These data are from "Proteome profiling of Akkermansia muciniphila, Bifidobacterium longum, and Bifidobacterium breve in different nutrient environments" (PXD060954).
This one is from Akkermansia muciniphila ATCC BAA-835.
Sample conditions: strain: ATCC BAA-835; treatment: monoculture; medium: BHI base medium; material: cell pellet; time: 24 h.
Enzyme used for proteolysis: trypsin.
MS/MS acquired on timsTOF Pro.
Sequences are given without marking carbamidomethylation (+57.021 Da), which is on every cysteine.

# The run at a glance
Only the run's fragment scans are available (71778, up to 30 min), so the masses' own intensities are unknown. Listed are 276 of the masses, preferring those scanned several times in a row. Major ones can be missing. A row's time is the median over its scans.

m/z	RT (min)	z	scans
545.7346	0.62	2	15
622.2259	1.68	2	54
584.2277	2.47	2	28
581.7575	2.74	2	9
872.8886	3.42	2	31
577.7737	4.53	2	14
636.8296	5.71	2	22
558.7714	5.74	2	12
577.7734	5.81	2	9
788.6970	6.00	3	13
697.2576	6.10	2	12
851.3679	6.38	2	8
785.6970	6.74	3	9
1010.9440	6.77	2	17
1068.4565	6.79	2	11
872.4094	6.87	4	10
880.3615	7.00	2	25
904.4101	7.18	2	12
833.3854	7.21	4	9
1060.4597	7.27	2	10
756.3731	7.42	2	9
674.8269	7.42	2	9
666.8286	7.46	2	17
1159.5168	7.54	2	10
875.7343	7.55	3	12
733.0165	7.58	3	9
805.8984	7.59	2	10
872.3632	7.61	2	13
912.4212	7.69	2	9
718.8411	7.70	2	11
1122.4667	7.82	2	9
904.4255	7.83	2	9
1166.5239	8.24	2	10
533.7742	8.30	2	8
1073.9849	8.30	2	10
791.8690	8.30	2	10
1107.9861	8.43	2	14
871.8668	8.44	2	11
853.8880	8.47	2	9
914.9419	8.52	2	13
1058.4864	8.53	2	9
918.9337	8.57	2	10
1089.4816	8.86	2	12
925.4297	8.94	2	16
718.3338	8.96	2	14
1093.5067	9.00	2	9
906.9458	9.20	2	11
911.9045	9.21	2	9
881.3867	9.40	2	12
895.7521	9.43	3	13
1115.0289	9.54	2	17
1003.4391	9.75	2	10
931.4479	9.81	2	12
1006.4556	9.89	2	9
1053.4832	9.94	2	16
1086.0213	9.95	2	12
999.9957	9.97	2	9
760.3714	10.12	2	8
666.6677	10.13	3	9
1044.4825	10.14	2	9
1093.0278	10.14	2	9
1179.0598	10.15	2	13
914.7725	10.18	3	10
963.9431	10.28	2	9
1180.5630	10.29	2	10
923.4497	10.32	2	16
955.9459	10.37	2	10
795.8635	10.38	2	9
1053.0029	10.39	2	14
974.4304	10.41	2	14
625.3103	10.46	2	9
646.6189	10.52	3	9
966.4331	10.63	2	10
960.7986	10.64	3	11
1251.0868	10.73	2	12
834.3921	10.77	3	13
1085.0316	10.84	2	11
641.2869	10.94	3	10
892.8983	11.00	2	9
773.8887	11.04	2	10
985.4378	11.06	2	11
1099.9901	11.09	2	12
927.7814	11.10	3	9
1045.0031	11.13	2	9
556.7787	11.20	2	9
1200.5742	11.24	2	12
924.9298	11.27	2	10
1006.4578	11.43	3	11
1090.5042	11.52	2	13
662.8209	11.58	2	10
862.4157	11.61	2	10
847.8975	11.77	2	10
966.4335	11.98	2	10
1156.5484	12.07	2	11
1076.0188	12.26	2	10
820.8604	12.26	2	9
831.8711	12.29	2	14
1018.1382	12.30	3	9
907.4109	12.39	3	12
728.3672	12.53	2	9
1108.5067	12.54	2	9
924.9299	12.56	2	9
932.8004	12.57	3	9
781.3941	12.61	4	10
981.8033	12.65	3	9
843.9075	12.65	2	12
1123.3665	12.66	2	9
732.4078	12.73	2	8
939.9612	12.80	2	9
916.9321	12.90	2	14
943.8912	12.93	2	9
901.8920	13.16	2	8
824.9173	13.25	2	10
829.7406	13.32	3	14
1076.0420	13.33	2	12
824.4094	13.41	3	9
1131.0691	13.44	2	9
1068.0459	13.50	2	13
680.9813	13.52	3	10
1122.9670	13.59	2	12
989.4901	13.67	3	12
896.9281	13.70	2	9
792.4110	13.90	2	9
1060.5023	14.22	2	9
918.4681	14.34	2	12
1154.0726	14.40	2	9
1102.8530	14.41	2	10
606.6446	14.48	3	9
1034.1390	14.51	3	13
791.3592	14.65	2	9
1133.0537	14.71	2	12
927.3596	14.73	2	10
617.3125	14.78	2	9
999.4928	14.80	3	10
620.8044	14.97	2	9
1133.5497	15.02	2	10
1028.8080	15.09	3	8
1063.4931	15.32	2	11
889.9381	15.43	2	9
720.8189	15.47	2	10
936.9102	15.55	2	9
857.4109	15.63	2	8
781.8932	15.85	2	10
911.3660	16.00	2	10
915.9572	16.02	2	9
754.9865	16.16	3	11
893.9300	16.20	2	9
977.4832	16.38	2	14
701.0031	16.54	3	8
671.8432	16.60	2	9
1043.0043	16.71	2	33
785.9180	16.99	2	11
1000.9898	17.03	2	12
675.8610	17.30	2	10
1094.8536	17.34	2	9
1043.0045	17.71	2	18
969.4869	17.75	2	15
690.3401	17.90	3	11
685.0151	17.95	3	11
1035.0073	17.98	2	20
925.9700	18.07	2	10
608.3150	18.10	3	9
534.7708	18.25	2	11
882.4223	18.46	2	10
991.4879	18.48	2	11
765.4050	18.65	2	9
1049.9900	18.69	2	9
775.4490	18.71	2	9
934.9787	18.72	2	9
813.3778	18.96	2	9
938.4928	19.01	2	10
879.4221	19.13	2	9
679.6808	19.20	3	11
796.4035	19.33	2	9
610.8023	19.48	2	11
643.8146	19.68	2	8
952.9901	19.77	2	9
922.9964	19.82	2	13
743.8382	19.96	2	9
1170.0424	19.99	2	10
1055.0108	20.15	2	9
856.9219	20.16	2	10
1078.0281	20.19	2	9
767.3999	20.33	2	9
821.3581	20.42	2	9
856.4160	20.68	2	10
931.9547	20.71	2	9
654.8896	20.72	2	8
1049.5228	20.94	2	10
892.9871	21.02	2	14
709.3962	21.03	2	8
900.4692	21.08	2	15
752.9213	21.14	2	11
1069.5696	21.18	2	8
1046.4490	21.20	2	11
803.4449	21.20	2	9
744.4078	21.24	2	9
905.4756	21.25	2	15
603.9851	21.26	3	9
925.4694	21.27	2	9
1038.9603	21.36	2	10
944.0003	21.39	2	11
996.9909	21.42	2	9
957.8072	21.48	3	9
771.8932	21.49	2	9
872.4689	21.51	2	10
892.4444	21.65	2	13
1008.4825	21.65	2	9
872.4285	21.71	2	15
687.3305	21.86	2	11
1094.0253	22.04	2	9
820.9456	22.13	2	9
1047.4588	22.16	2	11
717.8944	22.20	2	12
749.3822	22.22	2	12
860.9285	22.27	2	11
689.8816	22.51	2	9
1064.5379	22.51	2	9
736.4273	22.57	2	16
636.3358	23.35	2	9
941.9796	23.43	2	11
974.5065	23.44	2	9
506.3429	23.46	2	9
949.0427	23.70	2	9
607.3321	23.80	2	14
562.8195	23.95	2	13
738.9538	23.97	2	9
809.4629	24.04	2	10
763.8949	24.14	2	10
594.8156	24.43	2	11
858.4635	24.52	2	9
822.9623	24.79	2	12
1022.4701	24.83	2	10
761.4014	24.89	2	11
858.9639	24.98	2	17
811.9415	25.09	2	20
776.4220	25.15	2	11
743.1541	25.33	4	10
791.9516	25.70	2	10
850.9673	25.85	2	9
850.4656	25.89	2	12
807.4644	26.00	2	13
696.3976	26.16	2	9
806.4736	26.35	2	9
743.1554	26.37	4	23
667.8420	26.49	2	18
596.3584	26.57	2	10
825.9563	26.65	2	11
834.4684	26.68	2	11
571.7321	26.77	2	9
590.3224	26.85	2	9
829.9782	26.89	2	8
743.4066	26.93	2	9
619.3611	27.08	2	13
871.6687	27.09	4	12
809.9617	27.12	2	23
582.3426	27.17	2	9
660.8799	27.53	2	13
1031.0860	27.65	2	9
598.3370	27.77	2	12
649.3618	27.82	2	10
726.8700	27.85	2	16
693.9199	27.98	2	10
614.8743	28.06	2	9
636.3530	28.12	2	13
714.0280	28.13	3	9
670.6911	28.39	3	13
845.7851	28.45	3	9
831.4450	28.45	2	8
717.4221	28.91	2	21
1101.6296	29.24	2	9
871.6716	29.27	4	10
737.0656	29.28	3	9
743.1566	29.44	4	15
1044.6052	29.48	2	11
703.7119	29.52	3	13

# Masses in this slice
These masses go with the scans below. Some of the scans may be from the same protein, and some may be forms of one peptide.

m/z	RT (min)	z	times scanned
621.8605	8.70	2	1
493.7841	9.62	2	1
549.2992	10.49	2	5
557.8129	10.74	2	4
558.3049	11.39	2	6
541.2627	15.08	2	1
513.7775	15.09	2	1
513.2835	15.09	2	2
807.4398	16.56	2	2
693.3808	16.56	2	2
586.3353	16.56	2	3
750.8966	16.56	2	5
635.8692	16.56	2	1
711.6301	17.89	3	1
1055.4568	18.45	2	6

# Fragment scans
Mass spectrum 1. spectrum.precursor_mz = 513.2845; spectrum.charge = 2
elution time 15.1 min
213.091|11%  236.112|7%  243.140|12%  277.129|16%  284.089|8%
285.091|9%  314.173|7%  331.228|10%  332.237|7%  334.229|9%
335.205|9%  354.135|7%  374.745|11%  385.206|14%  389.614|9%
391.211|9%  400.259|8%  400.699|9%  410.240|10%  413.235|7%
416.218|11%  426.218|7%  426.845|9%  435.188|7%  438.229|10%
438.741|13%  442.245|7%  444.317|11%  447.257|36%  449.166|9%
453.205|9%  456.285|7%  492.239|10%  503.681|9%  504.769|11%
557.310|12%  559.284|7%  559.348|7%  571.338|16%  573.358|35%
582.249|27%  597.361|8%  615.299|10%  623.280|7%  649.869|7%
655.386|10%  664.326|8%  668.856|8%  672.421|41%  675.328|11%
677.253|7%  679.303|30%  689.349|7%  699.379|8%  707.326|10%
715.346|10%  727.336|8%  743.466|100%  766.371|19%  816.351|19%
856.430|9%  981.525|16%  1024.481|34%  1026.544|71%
Sequences that fit: {"D(-18.01)NAAVEIAIK": "85%"}
Matched peaks: y3 (331.228) | y4 (444.317) | y5 (573.358) | y6 (672.421) | y7 (743.466) | b4 (354.135) | b5 (453.205) | b6 (582.249) | b8 (766.371) | y6-NH3 (655.386) | b5-H2O (435.188) | precursor-NH3^2 (504.769) | int. AVEI (413.235)

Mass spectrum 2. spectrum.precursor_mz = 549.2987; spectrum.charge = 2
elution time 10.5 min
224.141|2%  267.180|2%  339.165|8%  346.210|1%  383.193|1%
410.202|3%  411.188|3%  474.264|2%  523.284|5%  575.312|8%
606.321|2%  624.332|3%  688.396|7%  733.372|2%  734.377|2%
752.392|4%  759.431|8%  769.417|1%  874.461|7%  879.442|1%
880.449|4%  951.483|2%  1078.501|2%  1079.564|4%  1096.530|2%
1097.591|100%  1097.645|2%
Sequences that fit: {"(-17.03)-QLNALTQQAK": "99%"}
Matched peaks: y3 (346.210) | y4 (474.264) | y5 (575.312) | y6 (688.396) | y7 (759.431) | b3 (339.165) | b4 (410.202) | b5 (523.284) | b6 (624.332) | b7 (752.392) | b8 (880.449) | b9 (951.483) | b6-H2O (606.321) | b7-H2O (734.377) | precursor (1097.591)

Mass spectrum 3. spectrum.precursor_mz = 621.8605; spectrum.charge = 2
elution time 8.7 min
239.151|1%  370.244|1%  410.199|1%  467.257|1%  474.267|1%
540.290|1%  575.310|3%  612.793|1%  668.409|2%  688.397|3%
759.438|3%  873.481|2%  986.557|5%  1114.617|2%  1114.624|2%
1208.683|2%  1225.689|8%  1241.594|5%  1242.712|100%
Against scan 2, this peptide measures about 145.12 Da heavier. The peaks in common include that scan's y4, y5, y6 and y7. Shifted by that mass: scan 2's b5 to 668.409 (b6 here).
Sequences that fit: {"KQLNALTQQAK": "99%"}
Matched peaks: y4 (474.267) | y5 (575.310) | y6 (688.397) | y7 (759.438) | y8 (873.481) | y9 (986.557) | y10 (1114.624) | b3 (370.244) | b6 (668.409) | b2-H2O (239.151) | b4-NH3 (467.257) | b10-NH3^2 (540.290) | precursor (1242.712)

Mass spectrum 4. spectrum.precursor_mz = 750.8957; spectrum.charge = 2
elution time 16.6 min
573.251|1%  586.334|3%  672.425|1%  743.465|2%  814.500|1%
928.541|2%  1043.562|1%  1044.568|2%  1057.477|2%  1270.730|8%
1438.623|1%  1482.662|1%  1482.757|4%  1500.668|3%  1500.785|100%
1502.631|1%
Compared with scan 1, this peptide measures about 475.22 Da heavier. The peaks in common include scan 1's y6 and y7. Moved by the same mass: scan 1's b6 to 1057.477 (b10 here).
Sequences that fit: {"DDVKDNAAVEIAIK": "99%"}
Matched peaks: y6 (672.425) | y7 (743.465) | y8 (814.500) | y9 (928.541) | y10 (1043.562) | y11^2 (586.334) | y12 (1270.730) | b5 (573.251) | b10 (1057.477) | precursor (1500.785) | y10 iso1 (1044.568)

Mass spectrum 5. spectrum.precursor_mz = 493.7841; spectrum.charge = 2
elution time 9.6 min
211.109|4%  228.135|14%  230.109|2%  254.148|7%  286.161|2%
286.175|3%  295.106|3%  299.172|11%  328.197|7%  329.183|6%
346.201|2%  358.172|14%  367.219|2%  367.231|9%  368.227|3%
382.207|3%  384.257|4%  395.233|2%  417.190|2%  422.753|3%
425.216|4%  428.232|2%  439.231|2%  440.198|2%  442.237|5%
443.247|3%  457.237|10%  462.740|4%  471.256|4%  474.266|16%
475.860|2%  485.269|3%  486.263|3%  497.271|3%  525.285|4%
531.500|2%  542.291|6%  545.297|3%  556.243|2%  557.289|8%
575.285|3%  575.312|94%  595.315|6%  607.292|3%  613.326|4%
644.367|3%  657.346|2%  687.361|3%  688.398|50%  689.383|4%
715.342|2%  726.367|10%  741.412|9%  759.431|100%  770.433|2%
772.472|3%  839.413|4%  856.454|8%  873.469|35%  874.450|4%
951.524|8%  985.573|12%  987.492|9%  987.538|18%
Compared with scan 3, this peptide measures about 256.15 Da lighter. Shared peaks include scan 3's y4, y5, y6, y7 and y8.
Sequences that fit: {"LNALTQQAK": "99%"}
Matched peaks: y4 (474.266) | y5 (575.312) | y6 (688.398) | y7 (759.431) | y8 (873.469) | b2 (228.135) | b3 (299.172) | y3-H2O (328.197) | y3-NH3 (329.183) | y4-NH3 (457.237) | y7-H2O (741.412) | y8-NH3 (856.454) | y8-H2O^2 (428.232) | b2-NH3 (211.109) | b4-NH3 (395.233) | precursor-NH3^2 (485.269) | int. ALT (286.175) | int. TQQ (358.172) | int. LTQQ (471.256)

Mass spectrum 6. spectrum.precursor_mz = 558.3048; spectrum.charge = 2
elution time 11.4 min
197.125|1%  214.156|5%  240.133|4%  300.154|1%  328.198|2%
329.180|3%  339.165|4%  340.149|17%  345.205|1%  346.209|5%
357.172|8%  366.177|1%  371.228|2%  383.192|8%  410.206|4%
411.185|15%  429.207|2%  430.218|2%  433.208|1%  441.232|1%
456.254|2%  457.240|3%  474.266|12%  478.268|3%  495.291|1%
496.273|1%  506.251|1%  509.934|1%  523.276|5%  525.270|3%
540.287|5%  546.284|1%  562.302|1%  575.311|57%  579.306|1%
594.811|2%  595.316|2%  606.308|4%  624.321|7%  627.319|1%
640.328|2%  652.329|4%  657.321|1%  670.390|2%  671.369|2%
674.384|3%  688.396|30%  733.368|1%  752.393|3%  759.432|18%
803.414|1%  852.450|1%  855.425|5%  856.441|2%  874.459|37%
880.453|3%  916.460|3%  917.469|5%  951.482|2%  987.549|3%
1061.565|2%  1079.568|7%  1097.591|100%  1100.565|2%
Sequences that fit: {"QINALTEQAK": "85%"}
Matched peaks: y3 (346.209) | y8 (874.459) | y9 (987.549) | y3-NH3 (329.180) | y4-H2O (457.240) | y6-H2O (671.369) | y8-H2O (856.441) | b3-NH3 (339.165) | b4-NH3 (410.206) | b7-H2O (752.393) | b8-H2O (880.453) | b9-H2O (951.482) | a2 (214.156) | a3 (328.198)

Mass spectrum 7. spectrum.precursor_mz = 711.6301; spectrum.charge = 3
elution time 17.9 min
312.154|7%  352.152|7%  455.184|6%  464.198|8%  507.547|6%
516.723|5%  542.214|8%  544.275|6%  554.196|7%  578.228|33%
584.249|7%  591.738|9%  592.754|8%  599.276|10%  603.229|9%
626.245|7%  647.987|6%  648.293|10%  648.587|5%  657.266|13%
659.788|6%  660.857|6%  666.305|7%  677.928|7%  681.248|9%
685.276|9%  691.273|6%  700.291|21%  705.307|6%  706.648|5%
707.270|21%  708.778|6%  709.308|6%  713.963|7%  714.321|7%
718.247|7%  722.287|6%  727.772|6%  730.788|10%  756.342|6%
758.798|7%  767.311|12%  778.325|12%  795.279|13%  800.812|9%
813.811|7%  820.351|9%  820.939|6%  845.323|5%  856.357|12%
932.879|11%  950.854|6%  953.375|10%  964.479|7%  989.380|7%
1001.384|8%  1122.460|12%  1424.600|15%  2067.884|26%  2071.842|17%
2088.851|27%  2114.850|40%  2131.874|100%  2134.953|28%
Sequences that fit: {"LNGDAQDTIVDM(+15.99)LENCER + an aluminium ion in place of three protons (+23.958 Da) (site open)": "40%"}
Matched peaks: y3 (464.198) | y4 (578.228) | y5 (707.270) | y6 (820.351) | y9^2 (603.229) | y16^2 (953.375) | b6 (599.276) | y12-H2O^2 (758.798) | y17-H2O^2 (1001.384)

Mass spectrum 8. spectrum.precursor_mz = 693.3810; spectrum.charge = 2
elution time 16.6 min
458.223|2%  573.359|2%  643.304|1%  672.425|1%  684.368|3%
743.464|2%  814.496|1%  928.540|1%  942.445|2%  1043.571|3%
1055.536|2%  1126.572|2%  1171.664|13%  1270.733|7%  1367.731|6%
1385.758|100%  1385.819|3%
Against scan 4, the neutral mass is about 115.03 Da lighter. The peaks in common include that scan's y6, y7, y8, y9, y10 and y12. Shifted by that mass: scan 4's b5 to 458.223 (b4 here), b10 to 942.445 (b9 here).
Sequences that fit: {"DVKDNAAVEIAIK": "99%"}
Matched peaks: y5 (573.359) | y6 (672.425) | y7 (743.464) | y8 (814.496) | y9 (928.540) | y10 (1043.571) | y11 (1171.664) | y12 (1270.733) | b4 (458.223) | b6 (643.304) | b9 (942.445) | b10 (1055.536) | b11 (1126.572) | precursor (1385.758)

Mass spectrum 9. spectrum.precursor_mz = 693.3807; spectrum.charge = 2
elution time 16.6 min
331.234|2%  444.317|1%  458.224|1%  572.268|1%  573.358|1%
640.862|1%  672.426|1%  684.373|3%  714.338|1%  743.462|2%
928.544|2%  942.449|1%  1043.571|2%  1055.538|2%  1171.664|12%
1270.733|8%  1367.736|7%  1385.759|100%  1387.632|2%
The same precursor as scan 8 and at about the same time. Recurring here: that scan's b10, y5, y6, y7, y9, y10, y11 and y12.
Sequences that fit: {"DVKDNAAVEIAIK": "99%"}
Matched peaks: y3 (331.234) | y4 (444.317) | y5 (573.358) | y6 (672.426) | y7 (743.462) | y9 (928.544) | y10 (1043.571) | y11 (1171.664) | y12 (1270.733) | b4 (458.224) | b5 (572.268) | b7 (714.338) | b9 (942.449) | b10 (1055.538) | precursor-H2O^2 (684.373) | precursor (1385.759)

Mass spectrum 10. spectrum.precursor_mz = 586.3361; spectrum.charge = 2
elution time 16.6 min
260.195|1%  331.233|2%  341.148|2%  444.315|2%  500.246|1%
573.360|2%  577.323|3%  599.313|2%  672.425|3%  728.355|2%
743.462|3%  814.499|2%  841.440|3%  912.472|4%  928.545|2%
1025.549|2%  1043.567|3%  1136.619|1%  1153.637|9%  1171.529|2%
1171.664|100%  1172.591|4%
Compared with scan 9, this peptide measures about 214.09 Da lighter. The peaks in common include that scan's y3, y4, y5, y6, y7, y9 and y10. Moved by the same mass: scan 9's b7 to 500.246 (b5 here), b9 to 728.355 (b7 here), b10 to 841.440 (b8 here).
Sequences that fit: {"KDNAAVEIAIK": "99%"}
Matched peaks: y2 (260.195) | y3 (331.233) | y4 (444.315) | y5 (573.360) | y6 (672.425) | y7 (743.462) | y8 (814.499) | y9 (928.545) | y10 (1043.567) | b5 (500.246) | b6 (599.313) | b7 (728.355) | b8 (841.440) | b9 (912.472) | b10 (1025.549) | b3-NH3 (341.148) | precursor-H2O^2 (577.323) | precursor (1171.664)

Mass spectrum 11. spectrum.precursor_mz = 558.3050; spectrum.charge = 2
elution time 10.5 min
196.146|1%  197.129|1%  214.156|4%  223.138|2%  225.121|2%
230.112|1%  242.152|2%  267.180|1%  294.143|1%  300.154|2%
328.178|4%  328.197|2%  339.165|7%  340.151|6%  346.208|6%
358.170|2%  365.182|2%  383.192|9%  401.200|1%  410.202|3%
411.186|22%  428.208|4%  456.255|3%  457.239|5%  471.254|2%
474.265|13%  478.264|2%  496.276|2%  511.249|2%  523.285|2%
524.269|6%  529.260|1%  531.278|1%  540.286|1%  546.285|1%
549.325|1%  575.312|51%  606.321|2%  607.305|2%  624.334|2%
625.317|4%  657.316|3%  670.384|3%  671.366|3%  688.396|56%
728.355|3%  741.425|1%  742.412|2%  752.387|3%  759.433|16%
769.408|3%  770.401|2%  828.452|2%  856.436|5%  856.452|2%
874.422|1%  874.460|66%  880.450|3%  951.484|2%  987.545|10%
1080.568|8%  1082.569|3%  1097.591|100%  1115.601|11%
Against scan 2, this peptide measures about 18.01 Da heavier. Shared peaks include scan 2's y3, y4, y5, y6 and y7. Moved by the same mass: scan 2's b4 to 428.208, b7 to 770.401.
Sequences that fit: {"QLN(+0.98)ALTQQAK": "99%"}
Matched peaks: y3 (346.208) | y4 (474.265) | y5 (575.312) | y6 (688.396) | y7 (759.433) | y8 (874.460) | y9 (987.545) | b2 (242.152) | b4 (428.208) | b7 (770.401) | y3-H2O (328.197) | y4-H2O (456.255) | y4-NH3 (457.239) | y6-H2O (670.384) | y6-NH3 (671.366) | y7-H2O (741.425) | y7-NH3 (742.412) | y8-H2O (856.452) | b2-NH3 (225.121) | b3-H2O (339.165) | b3-NH3 (340.151) | b4-H2O (410.202) | b4-NH3 (411.186) | b5-H2O (523.285) | b5-NH3 (524.269) | b6-H2O (624.334) | b6-NH3 (625.317) | b7-H2O (752.387) | b8-H2O (880.450) | b9-H2O (951.484) | a2 (214.156) | precursor (1115.601) | int. TQ (230.112) | int. LN(+0.98)A (300.154) | int. TQQ (358.170) | int. N(+0.98)ALT (401.200) | int. LTQQ (471.254)

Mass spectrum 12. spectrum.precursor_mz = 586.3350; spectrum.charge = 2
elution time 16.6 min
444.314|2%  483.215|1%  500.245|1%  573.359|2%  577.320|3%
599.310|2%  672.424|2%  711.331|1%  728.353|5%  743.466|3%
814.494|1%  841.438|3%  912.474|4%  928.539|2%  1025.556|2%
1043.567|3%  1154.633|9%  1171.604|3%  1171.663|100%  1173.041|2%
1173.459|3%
Same precursor as scan 10 and at about the same time. Shared peaks include scan 10's b10, y4, y5, y6, y7, y8, y9 and y10.
Sequences that fit: {"KDNAAVEIAIK": "99%"}
Matched peaks: y4 (444.314) | y5 (573.359) | y6 (672.424) | y7 (743.466) | y8 (814.494) | y9 (928.539) | y10 (1043.567) | b5 (500.245) | b6 (599.310) | b7 (728.353) | b8 (841.438) | b9 (912.474) | b10 (1025.556) | b5-NH3 (483.215) | b7-NH3 (711.331) | precursor (1171.663)

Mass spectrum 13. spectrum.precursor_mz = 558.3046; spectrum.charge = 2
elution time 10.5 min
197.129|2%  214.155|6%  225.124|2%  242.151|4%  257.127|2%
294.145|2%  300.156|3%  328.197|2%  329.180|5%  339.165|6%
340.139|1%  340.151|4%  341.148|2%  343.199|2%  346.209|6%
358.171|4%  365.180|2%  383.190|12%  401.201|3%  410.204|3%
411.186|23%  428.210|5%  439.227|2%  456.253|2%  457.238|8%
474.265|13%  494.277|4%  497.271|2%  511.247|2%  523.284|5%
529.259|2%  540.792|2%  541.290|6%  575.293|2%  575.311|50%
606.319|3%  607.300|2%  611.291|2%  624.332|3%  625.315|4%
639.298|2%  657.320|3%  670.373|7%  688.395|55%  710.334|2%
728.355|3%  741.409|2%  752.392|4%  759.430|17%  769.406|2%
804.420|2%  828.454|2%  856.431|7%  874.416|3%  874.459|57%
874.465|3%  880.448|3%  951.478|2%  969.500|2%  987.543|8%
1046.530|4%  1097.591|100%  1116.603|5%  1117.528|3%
Same precursor as scan 11 and at about the same time. Recurring here: that scan's b4, y3, y4, y5, y6, y7, y8 and y9.
Sequences that fit: {"QLN(+0.98)ALTQQAK": "99%"}
Matched peaks: y3 (346.209) | y4 (474.265) | y5 (575.311) | y6 (688.395) | y7 (759.430) | y8 (874.465) | y9 (987.543) | y9^2 (494.277) | b2 (242.151) | b4 (428.210) | b5 (541.290) | b9 (969.500) | y3-H2O (328.197) | y4-H2O (456.253) | y4-NH3 (457.238) | b2-NH3 (225.124) | b3-H2O (339.165) | b3-NH3 (340.151) | b4-H2O (410.204) | b4-NH3 (411.186) | b5-H2O (523.284) | b6-H2O (624.332) | b6-NH3 (625.315) | b7-H2O (752.392) | b8-H2O (880.448) | b9-H2O (951.478) | a2 (214.155) | a3 (329.180) | int. LN(+0.98)A (300.156) | int. LTQ (343.199) | int. TQQ (358.171) | int. N(+0.98)ALT (401.201)

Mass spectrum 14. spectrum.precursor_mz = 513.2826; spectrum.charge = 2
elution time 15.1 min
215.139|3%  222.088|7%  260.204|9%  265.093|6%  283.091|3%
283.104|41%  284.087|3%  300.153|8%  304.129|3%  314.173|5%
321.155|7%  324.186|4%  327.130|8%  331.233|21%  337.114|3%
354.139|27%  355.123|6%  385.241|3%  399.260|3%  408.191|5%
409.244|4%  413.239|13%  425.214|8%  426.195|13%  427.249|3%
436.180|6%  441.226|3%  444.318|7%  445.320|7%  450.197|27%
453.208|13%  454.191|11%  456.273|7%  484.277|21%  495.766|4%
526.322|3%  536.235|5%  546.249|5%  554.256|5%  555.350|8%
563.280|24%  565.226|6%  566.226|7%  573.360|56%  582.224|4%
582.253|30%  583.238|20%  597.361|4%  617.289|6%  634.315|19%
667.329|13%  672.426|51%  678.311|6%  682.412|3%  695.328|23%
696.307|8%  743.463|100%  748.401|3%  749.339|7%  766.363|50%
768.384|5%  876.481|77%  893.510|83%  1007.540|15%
The same precursor as scan 1 and at about the same time. Shared peaks include scan 1's b5, b6, b8, y3, y4, y5, y6 and y7.
Sequences that fit: {"D(-18.01)NAAVEIAIK": "85%"}
Matched peaks: y3 (331.233) | y4 (444.318) | y5 (573.360) | y6 (672.426) | y7 (743.463) | b3 (283.104) | b4 (354.139) | b5 (453.208) | b6 (582.253) | b7 (695.328) | b8 (766.363) | y5-H2O (555.350) | b3-H2O (265.093) | b4-NH3 (337.114) | b5-NH3 (436.180) | b6-NH3 (565.226) | b7-NH3 (678.311) | b8-NH3 (749.339) | a5 (425.214) | a6 (554.256) | int. AVE (300.153) | int. EIA (314.173) | int. AVEI (413.239)

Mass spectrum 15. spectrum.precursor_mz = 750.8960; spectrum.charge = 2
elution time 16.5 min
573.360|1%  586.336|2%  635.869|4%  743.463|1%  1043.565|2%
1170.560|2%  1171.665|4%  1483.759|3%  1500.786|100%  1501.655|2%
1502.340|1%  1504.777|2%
The same precursor as scan 4 and at about the same time. Shared peaks include that scan's y7, y10 and y11^2.
Sequences that fit: {"DDVKDNAAVEIAIK": "90%"}
Matched peaks: y5 (573.360) | y7 (743.463) | y10 (1043.565) | y11 (1171.665) | y11^2 (586.336) | y12^2 (635.869) | b11 (1170.560) | precursor (1500.786)

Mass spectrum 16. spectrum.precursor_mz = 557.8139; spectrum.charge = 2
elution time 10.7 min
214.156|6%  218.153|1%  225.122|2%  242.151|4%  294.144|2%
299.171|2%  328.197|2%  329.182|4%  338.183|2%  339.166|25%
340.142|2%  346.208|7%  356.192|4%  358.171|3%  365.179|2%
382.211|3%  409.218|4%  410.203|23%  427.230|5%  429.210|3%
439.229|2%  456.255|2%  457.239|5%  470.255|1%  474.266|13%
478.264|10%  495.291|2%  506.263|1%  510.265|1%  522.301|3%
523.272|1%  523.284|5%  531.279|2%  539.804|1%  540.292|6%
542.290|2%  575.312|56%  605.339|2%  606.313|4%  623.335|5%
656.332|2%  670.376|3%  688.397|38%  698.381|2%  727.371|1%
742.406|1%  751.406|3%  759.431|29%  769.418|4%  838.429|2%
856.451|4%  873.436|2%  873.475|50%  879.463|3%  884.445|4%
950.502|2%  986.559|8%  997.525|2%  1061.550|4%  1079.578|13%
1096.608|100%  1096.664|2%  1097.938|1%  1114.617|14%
Against scan 13, this peptide measures about 0.98 Da lighter. Recurring here: scan 13's b2, y3, y4, y5, y6 and y7. Moved by the same mass: that scan's b4 to 427.230, y8 to 873.475, y9 to 986.559.
Sequences that fit: {"QLNALTQQAK": "99%"}
Matched peaks: y3 (346.208) | y4 (474.266) | y5 (575.312) | y6 (688.397) | y7 (759.431) | y8 (873.475) | y9 (986.559) | b2 (242.151) | b3 (356.192) | b4 (427.230) | b7 (769.418) | y3-NH3 (329.182) | y4-H2O (456.255) | y4-NH3 (457.239) | y7-NH3 (742.406) | y8-NH3 (856.451) | b2-NH3 (225.122) | b3-H2O (338.183) | b3-NH3 (339.166) | b4-H2O (409.218) | b4-NH3 (410.203) | b5-H2O (522.301) | b5-NH3 (523.284) | b7-H2O (751.406) | b8-H2O (879.463) | b9-H2O (950.502) | a2 (214.156) | a3 (328.197) | precursor (1114.617) | int. LNA (299.171) | int. TQQ (358.171) | int. TQQA (429.210)

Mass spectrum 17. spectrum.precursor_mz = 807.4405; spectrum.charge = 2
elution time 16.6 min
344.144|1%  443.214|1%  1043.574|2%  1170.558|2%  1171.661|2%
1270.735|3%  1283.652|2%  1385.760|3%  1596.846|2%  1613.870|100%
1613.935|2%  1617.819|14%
Against scan 15, the neutral mass is about 113.09 Da heavier. Shared peaks include that scan's y10 and y11. Shifted by that mass: scan 15's b11 to 1283.652 (b12 here).
Sequences that fit: {"LDDVKDNAAVEIAIK": "90%"}
Matched peaks: y10 (1043.574) | y11 (1171.661) | y12 (1270.735) | y13 (1385.760) | b3 (344.144) | b4 (443.214) | b11 (1170.558) | b12 (1283.652) | precursor (1613.870)

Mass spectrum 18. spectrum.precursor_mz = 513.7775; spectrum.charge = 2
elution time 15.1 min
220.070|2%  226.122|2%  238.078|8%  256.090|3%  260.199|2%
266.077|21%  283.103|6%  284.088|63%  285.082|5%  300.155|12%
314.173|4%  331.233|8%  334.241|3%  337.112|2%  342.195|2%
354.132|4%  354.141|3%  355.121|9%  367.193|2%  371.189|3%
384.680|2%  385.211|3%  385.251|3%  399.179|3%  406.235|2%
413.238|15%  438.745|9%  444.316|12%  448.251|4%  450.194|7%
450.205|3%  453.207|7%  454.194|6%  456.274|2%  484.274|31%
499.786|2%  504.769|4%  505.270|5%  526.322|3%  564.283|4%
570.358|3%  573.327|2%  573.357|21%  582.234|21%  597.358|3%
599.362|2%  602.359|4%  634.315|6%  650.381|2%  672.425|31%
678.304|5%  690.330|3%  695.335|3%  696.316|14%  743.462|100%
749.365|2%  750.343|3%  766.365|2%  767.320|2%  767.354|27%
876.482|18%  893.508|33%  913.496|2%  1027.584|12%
Compared with scan 1, the neutral mass is about 0.99 Da heavier. The peaks in common include scan 1's y3, y4, y5, y6 and y7. Moved by the same mass: that scan's b4 to 355.121, b5 to 454.194, b8 to 767.354.
Sequences that fit: {"DN(-17.03)AAVEIAIK": "70%"}
Matched peaks: y2 (260.199) | y3 (331.233) | y4 (444.316) | y5 (573.357) | y6 (672.425) | y7 (743.462) | b3 (284.088) | b4 (355.121) | b5 (454.194) | b7 (696.316) | b8 (767.354) | y9-H2O (893.508) | b3-H2O (266.077) | b4-H2O (337.112) | b7-H2O (678.304) | a3 (256.090) | precursor-H2O^2 (504.769) | int. AVE (300.155) | int. AAVE (371.189) | int. AVEI (413.238) | precursor-H2O^2 iso1 (505.270)

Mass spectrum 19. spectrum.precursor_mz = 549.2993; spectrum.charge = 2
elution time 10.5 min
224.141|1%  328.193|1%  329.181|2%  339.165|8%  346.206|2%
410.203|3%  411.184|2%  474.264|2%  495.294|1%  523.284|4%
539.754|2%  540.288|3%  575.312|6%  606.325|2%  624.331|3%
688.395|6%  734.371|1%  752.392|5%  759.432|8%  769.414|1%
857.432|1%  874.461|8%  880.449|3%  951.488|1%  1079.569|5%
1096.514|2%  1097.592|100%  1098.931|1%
Same precursor as scan 2 and at about the same time. The peaks in common include scan 2's b7, b8, b9, y3, y4, y5, y6 and y7.
Sequences that fit: {"(-17.03)-QLNALTQQAK": "99%"}
Matched peaks: y3 (346.206) | y4 (474.264) | y5 (575.312) | y6 (688.395) | y7 (759.432) | b3 (339.165) | b4 (410.203) | b5 (523.284) | b6 (624.331) | b7 (752.392) | b8 (880.449) | b9 (951.488) | y3-NH3 (329.181) | b6-H2O (606.325) | b7-H2O (734.371) | a5 (495.294) | precursor-H2O^2 (540.288) | precursor (1097.592)

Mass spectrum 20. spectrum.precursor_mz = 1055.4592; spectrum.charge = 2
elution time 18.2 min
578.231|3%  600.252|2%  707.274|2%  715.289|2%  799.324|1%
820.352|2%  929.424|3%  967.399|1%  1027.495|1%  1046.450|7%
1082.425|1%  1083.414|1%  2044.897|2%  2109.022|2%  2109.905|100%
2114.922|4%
Sequences that fit: {"LN(+0.98)GDAQDTIVDM(+15.99)LENCER": "85%"}
Matched peaks: y4 (578.231) | y5 (707.274) | y6 (820.352) | y7 (967.399) | y8 (1082.425) | b6 (600.252) | b7 (715.289) | b9 (929.424) | b8-NH3 (799.324) | precursor-H2O^2 (1046.450) | precursor (2109.905)

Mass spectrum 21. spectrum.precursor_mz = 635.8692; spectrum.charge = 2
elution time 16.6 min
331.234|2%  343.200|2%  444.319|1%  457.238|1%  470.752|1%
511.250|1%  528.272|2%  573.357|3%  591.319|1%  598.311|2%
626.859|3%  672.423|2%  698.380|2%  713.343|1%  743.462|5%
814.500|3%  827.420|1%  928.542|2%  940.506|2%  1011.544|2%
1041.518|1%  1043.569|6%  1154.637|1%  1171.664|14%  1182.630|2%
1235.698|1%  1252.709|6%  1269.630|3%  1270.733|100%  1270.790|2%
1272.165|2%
Against scan 10, the neutral mass is about 99.07 Da heavier. Recurring here: that scan's y3, y4, y5, y6, y7, y8, y9 and y10. Shifted by that mass: scan 10's b6 to 698.380 (b7 here), b7 to 827.420 (b8 here), b8 to 940.506 (b9 here), b9 to 1011.544 (b10 here).
Sequences that fit: {"VKDNAAVEIAIK": "99%"}
Matched peaks: y3 (331.234) | y4 (444.319) | y5 (573.357) | y6 (672.423) | y7 (743.462) | y8 (814.500) | y9 (928.542) | y10 (1043.569) | y11 (1171.664) | b4 (457.238) | b5 (528.272) | b7 (698.380) | b8 (827.420) | b9 (940.506) | b9^2 (470.752) | b10 (1011.544) | y11-NH3 (1154.637) | b5-NH3 (511.250) | precursor-H2O^2 (626.859) | precursor (1270.733)

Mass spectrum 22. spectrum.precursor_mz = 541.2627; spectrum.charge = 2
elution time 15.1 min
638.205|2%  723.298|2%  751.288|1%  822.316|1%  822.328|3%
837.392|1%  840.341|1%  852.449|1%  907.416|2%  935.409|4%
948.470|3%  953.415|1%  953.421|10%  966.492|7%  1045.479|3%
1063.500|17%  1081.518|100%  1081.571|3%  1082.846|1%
Sequences that fit: {"DNAAVEIAIK plus a calcium ion in place of two protons (+37.947 Da), site not determined": "40%"}
Matched peaks: y8 (852.449) | y9 (966.492) | b6 (638.205) | b7 (751.288) | b8 (822.328) | b9 (935.409) | y9-H2O (948.470) | a7 (723.298) | a9 (907.416) | precursor (1081.518)

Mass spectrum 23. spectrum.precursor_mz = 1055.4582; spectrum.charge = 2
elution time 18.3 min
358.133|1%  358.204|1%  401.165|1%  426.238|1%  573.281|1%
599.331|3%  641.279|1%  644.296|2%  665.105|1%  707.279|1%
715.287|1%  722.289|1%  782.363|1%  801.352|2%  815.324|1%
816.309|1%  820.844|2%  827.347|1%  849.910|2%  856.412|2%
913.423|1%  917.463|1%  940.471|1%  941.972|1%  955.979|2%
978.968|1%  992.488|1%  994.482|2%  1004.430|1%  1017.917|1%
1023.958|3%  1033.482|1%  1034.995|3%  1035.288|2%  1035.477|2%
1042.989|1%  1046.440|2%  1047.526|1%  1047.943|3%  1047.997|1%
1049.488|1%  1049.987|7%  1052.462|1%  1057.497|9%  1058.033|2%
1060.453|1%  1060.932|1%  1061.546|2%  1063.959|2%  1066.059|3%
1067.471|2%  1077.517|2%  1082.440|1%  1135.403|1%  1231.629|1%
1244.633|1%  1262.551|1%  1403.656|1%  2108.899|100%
Sequences that fit: {"LN(+0.98)GDAQDTIVDM(+15.99)LENCER": "40%"}
Matched peaks: y5 (707.279) | y8 (1082.440) | b4 (401.165) | b7 (715.287) | b13 (1403.656) | precursor-H2O^2 (1046.440)

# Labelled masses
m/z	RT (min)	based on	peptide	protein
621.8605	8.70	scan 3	KQLNALTQQAK	Uncharacterized protein (B2URF3)
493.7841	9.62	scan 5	LNALTQQAK	Uncharacterized protein (B2URF3)
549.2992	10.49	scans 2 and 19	(-17.03)-QLNALTQQAK	Uncharacterized protein (B2URF3)
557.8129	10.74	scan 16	QLNALTQQAK	Uncharacterized protein (B2URF3)
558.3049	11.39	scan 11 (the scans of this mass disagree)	QLN(+0.98)ALTQQAK	Uncharacterized protein (B2URF3)
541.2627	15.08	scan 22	DNAAVEIAIK + a calcium ion in place of two protons (+37.947 Da) (site open) (only a guess)	Uncharacterized protein (B2URF3), if the peptide is right
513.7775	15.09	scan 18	DN(-17.03)AAVEIAIK (uncertain)	Uncharacterized protein (B2URF3), if the peptide is right
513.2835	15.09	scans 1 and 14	D(-18.01)NAAVEIAIK	Uncharacterized protein (B2URF3)
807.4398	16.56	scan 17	LDDVKDNAAVEIAIK	Uncharacterized protein (B2URF3)
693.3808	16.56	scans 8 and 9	DVKDNAAVEIAIK	Uncharacterized protein (B2URF3)
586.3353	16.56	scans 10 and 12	KDNAAVEIAIK	Uncharacterized protein (B2URF3)
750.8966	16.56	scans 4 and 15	DDVKDNAAVEIAIK	Uncharacterized protein (B2URF3)
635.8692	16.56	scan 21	VKDNAAVEIAIK	Uncharacterized protein (B2URF3)
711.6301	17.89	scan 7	LNGDAQDTIVDM(+15.99)LENCER, carrying an aluminium ion in place of three protons (+23.958 Da) at an undetermined site (only a guess)	Uncharacterized protein (B2URF3), if the peptide is right
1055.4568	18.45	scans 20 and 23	LN(+0.98)GDAQDTIVDM(+15.99)LENCER	Uncharacterized protein (B2URF3)

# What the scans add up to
- Scans 1, 2, 3, 4, 5, 6, 8, 9, 10, 11, 12, 13, 14, 15, 16, 17, 19, 20 and 21: 11 peptides of Uncharacterized protein (Amuc_1213, B2URF3). These scans cover residues 45-69 and 91-108 of its 147 residues. 1 of the peptides could also come from a close relative. Scans 7, 18, 22 and 23 may belong here too.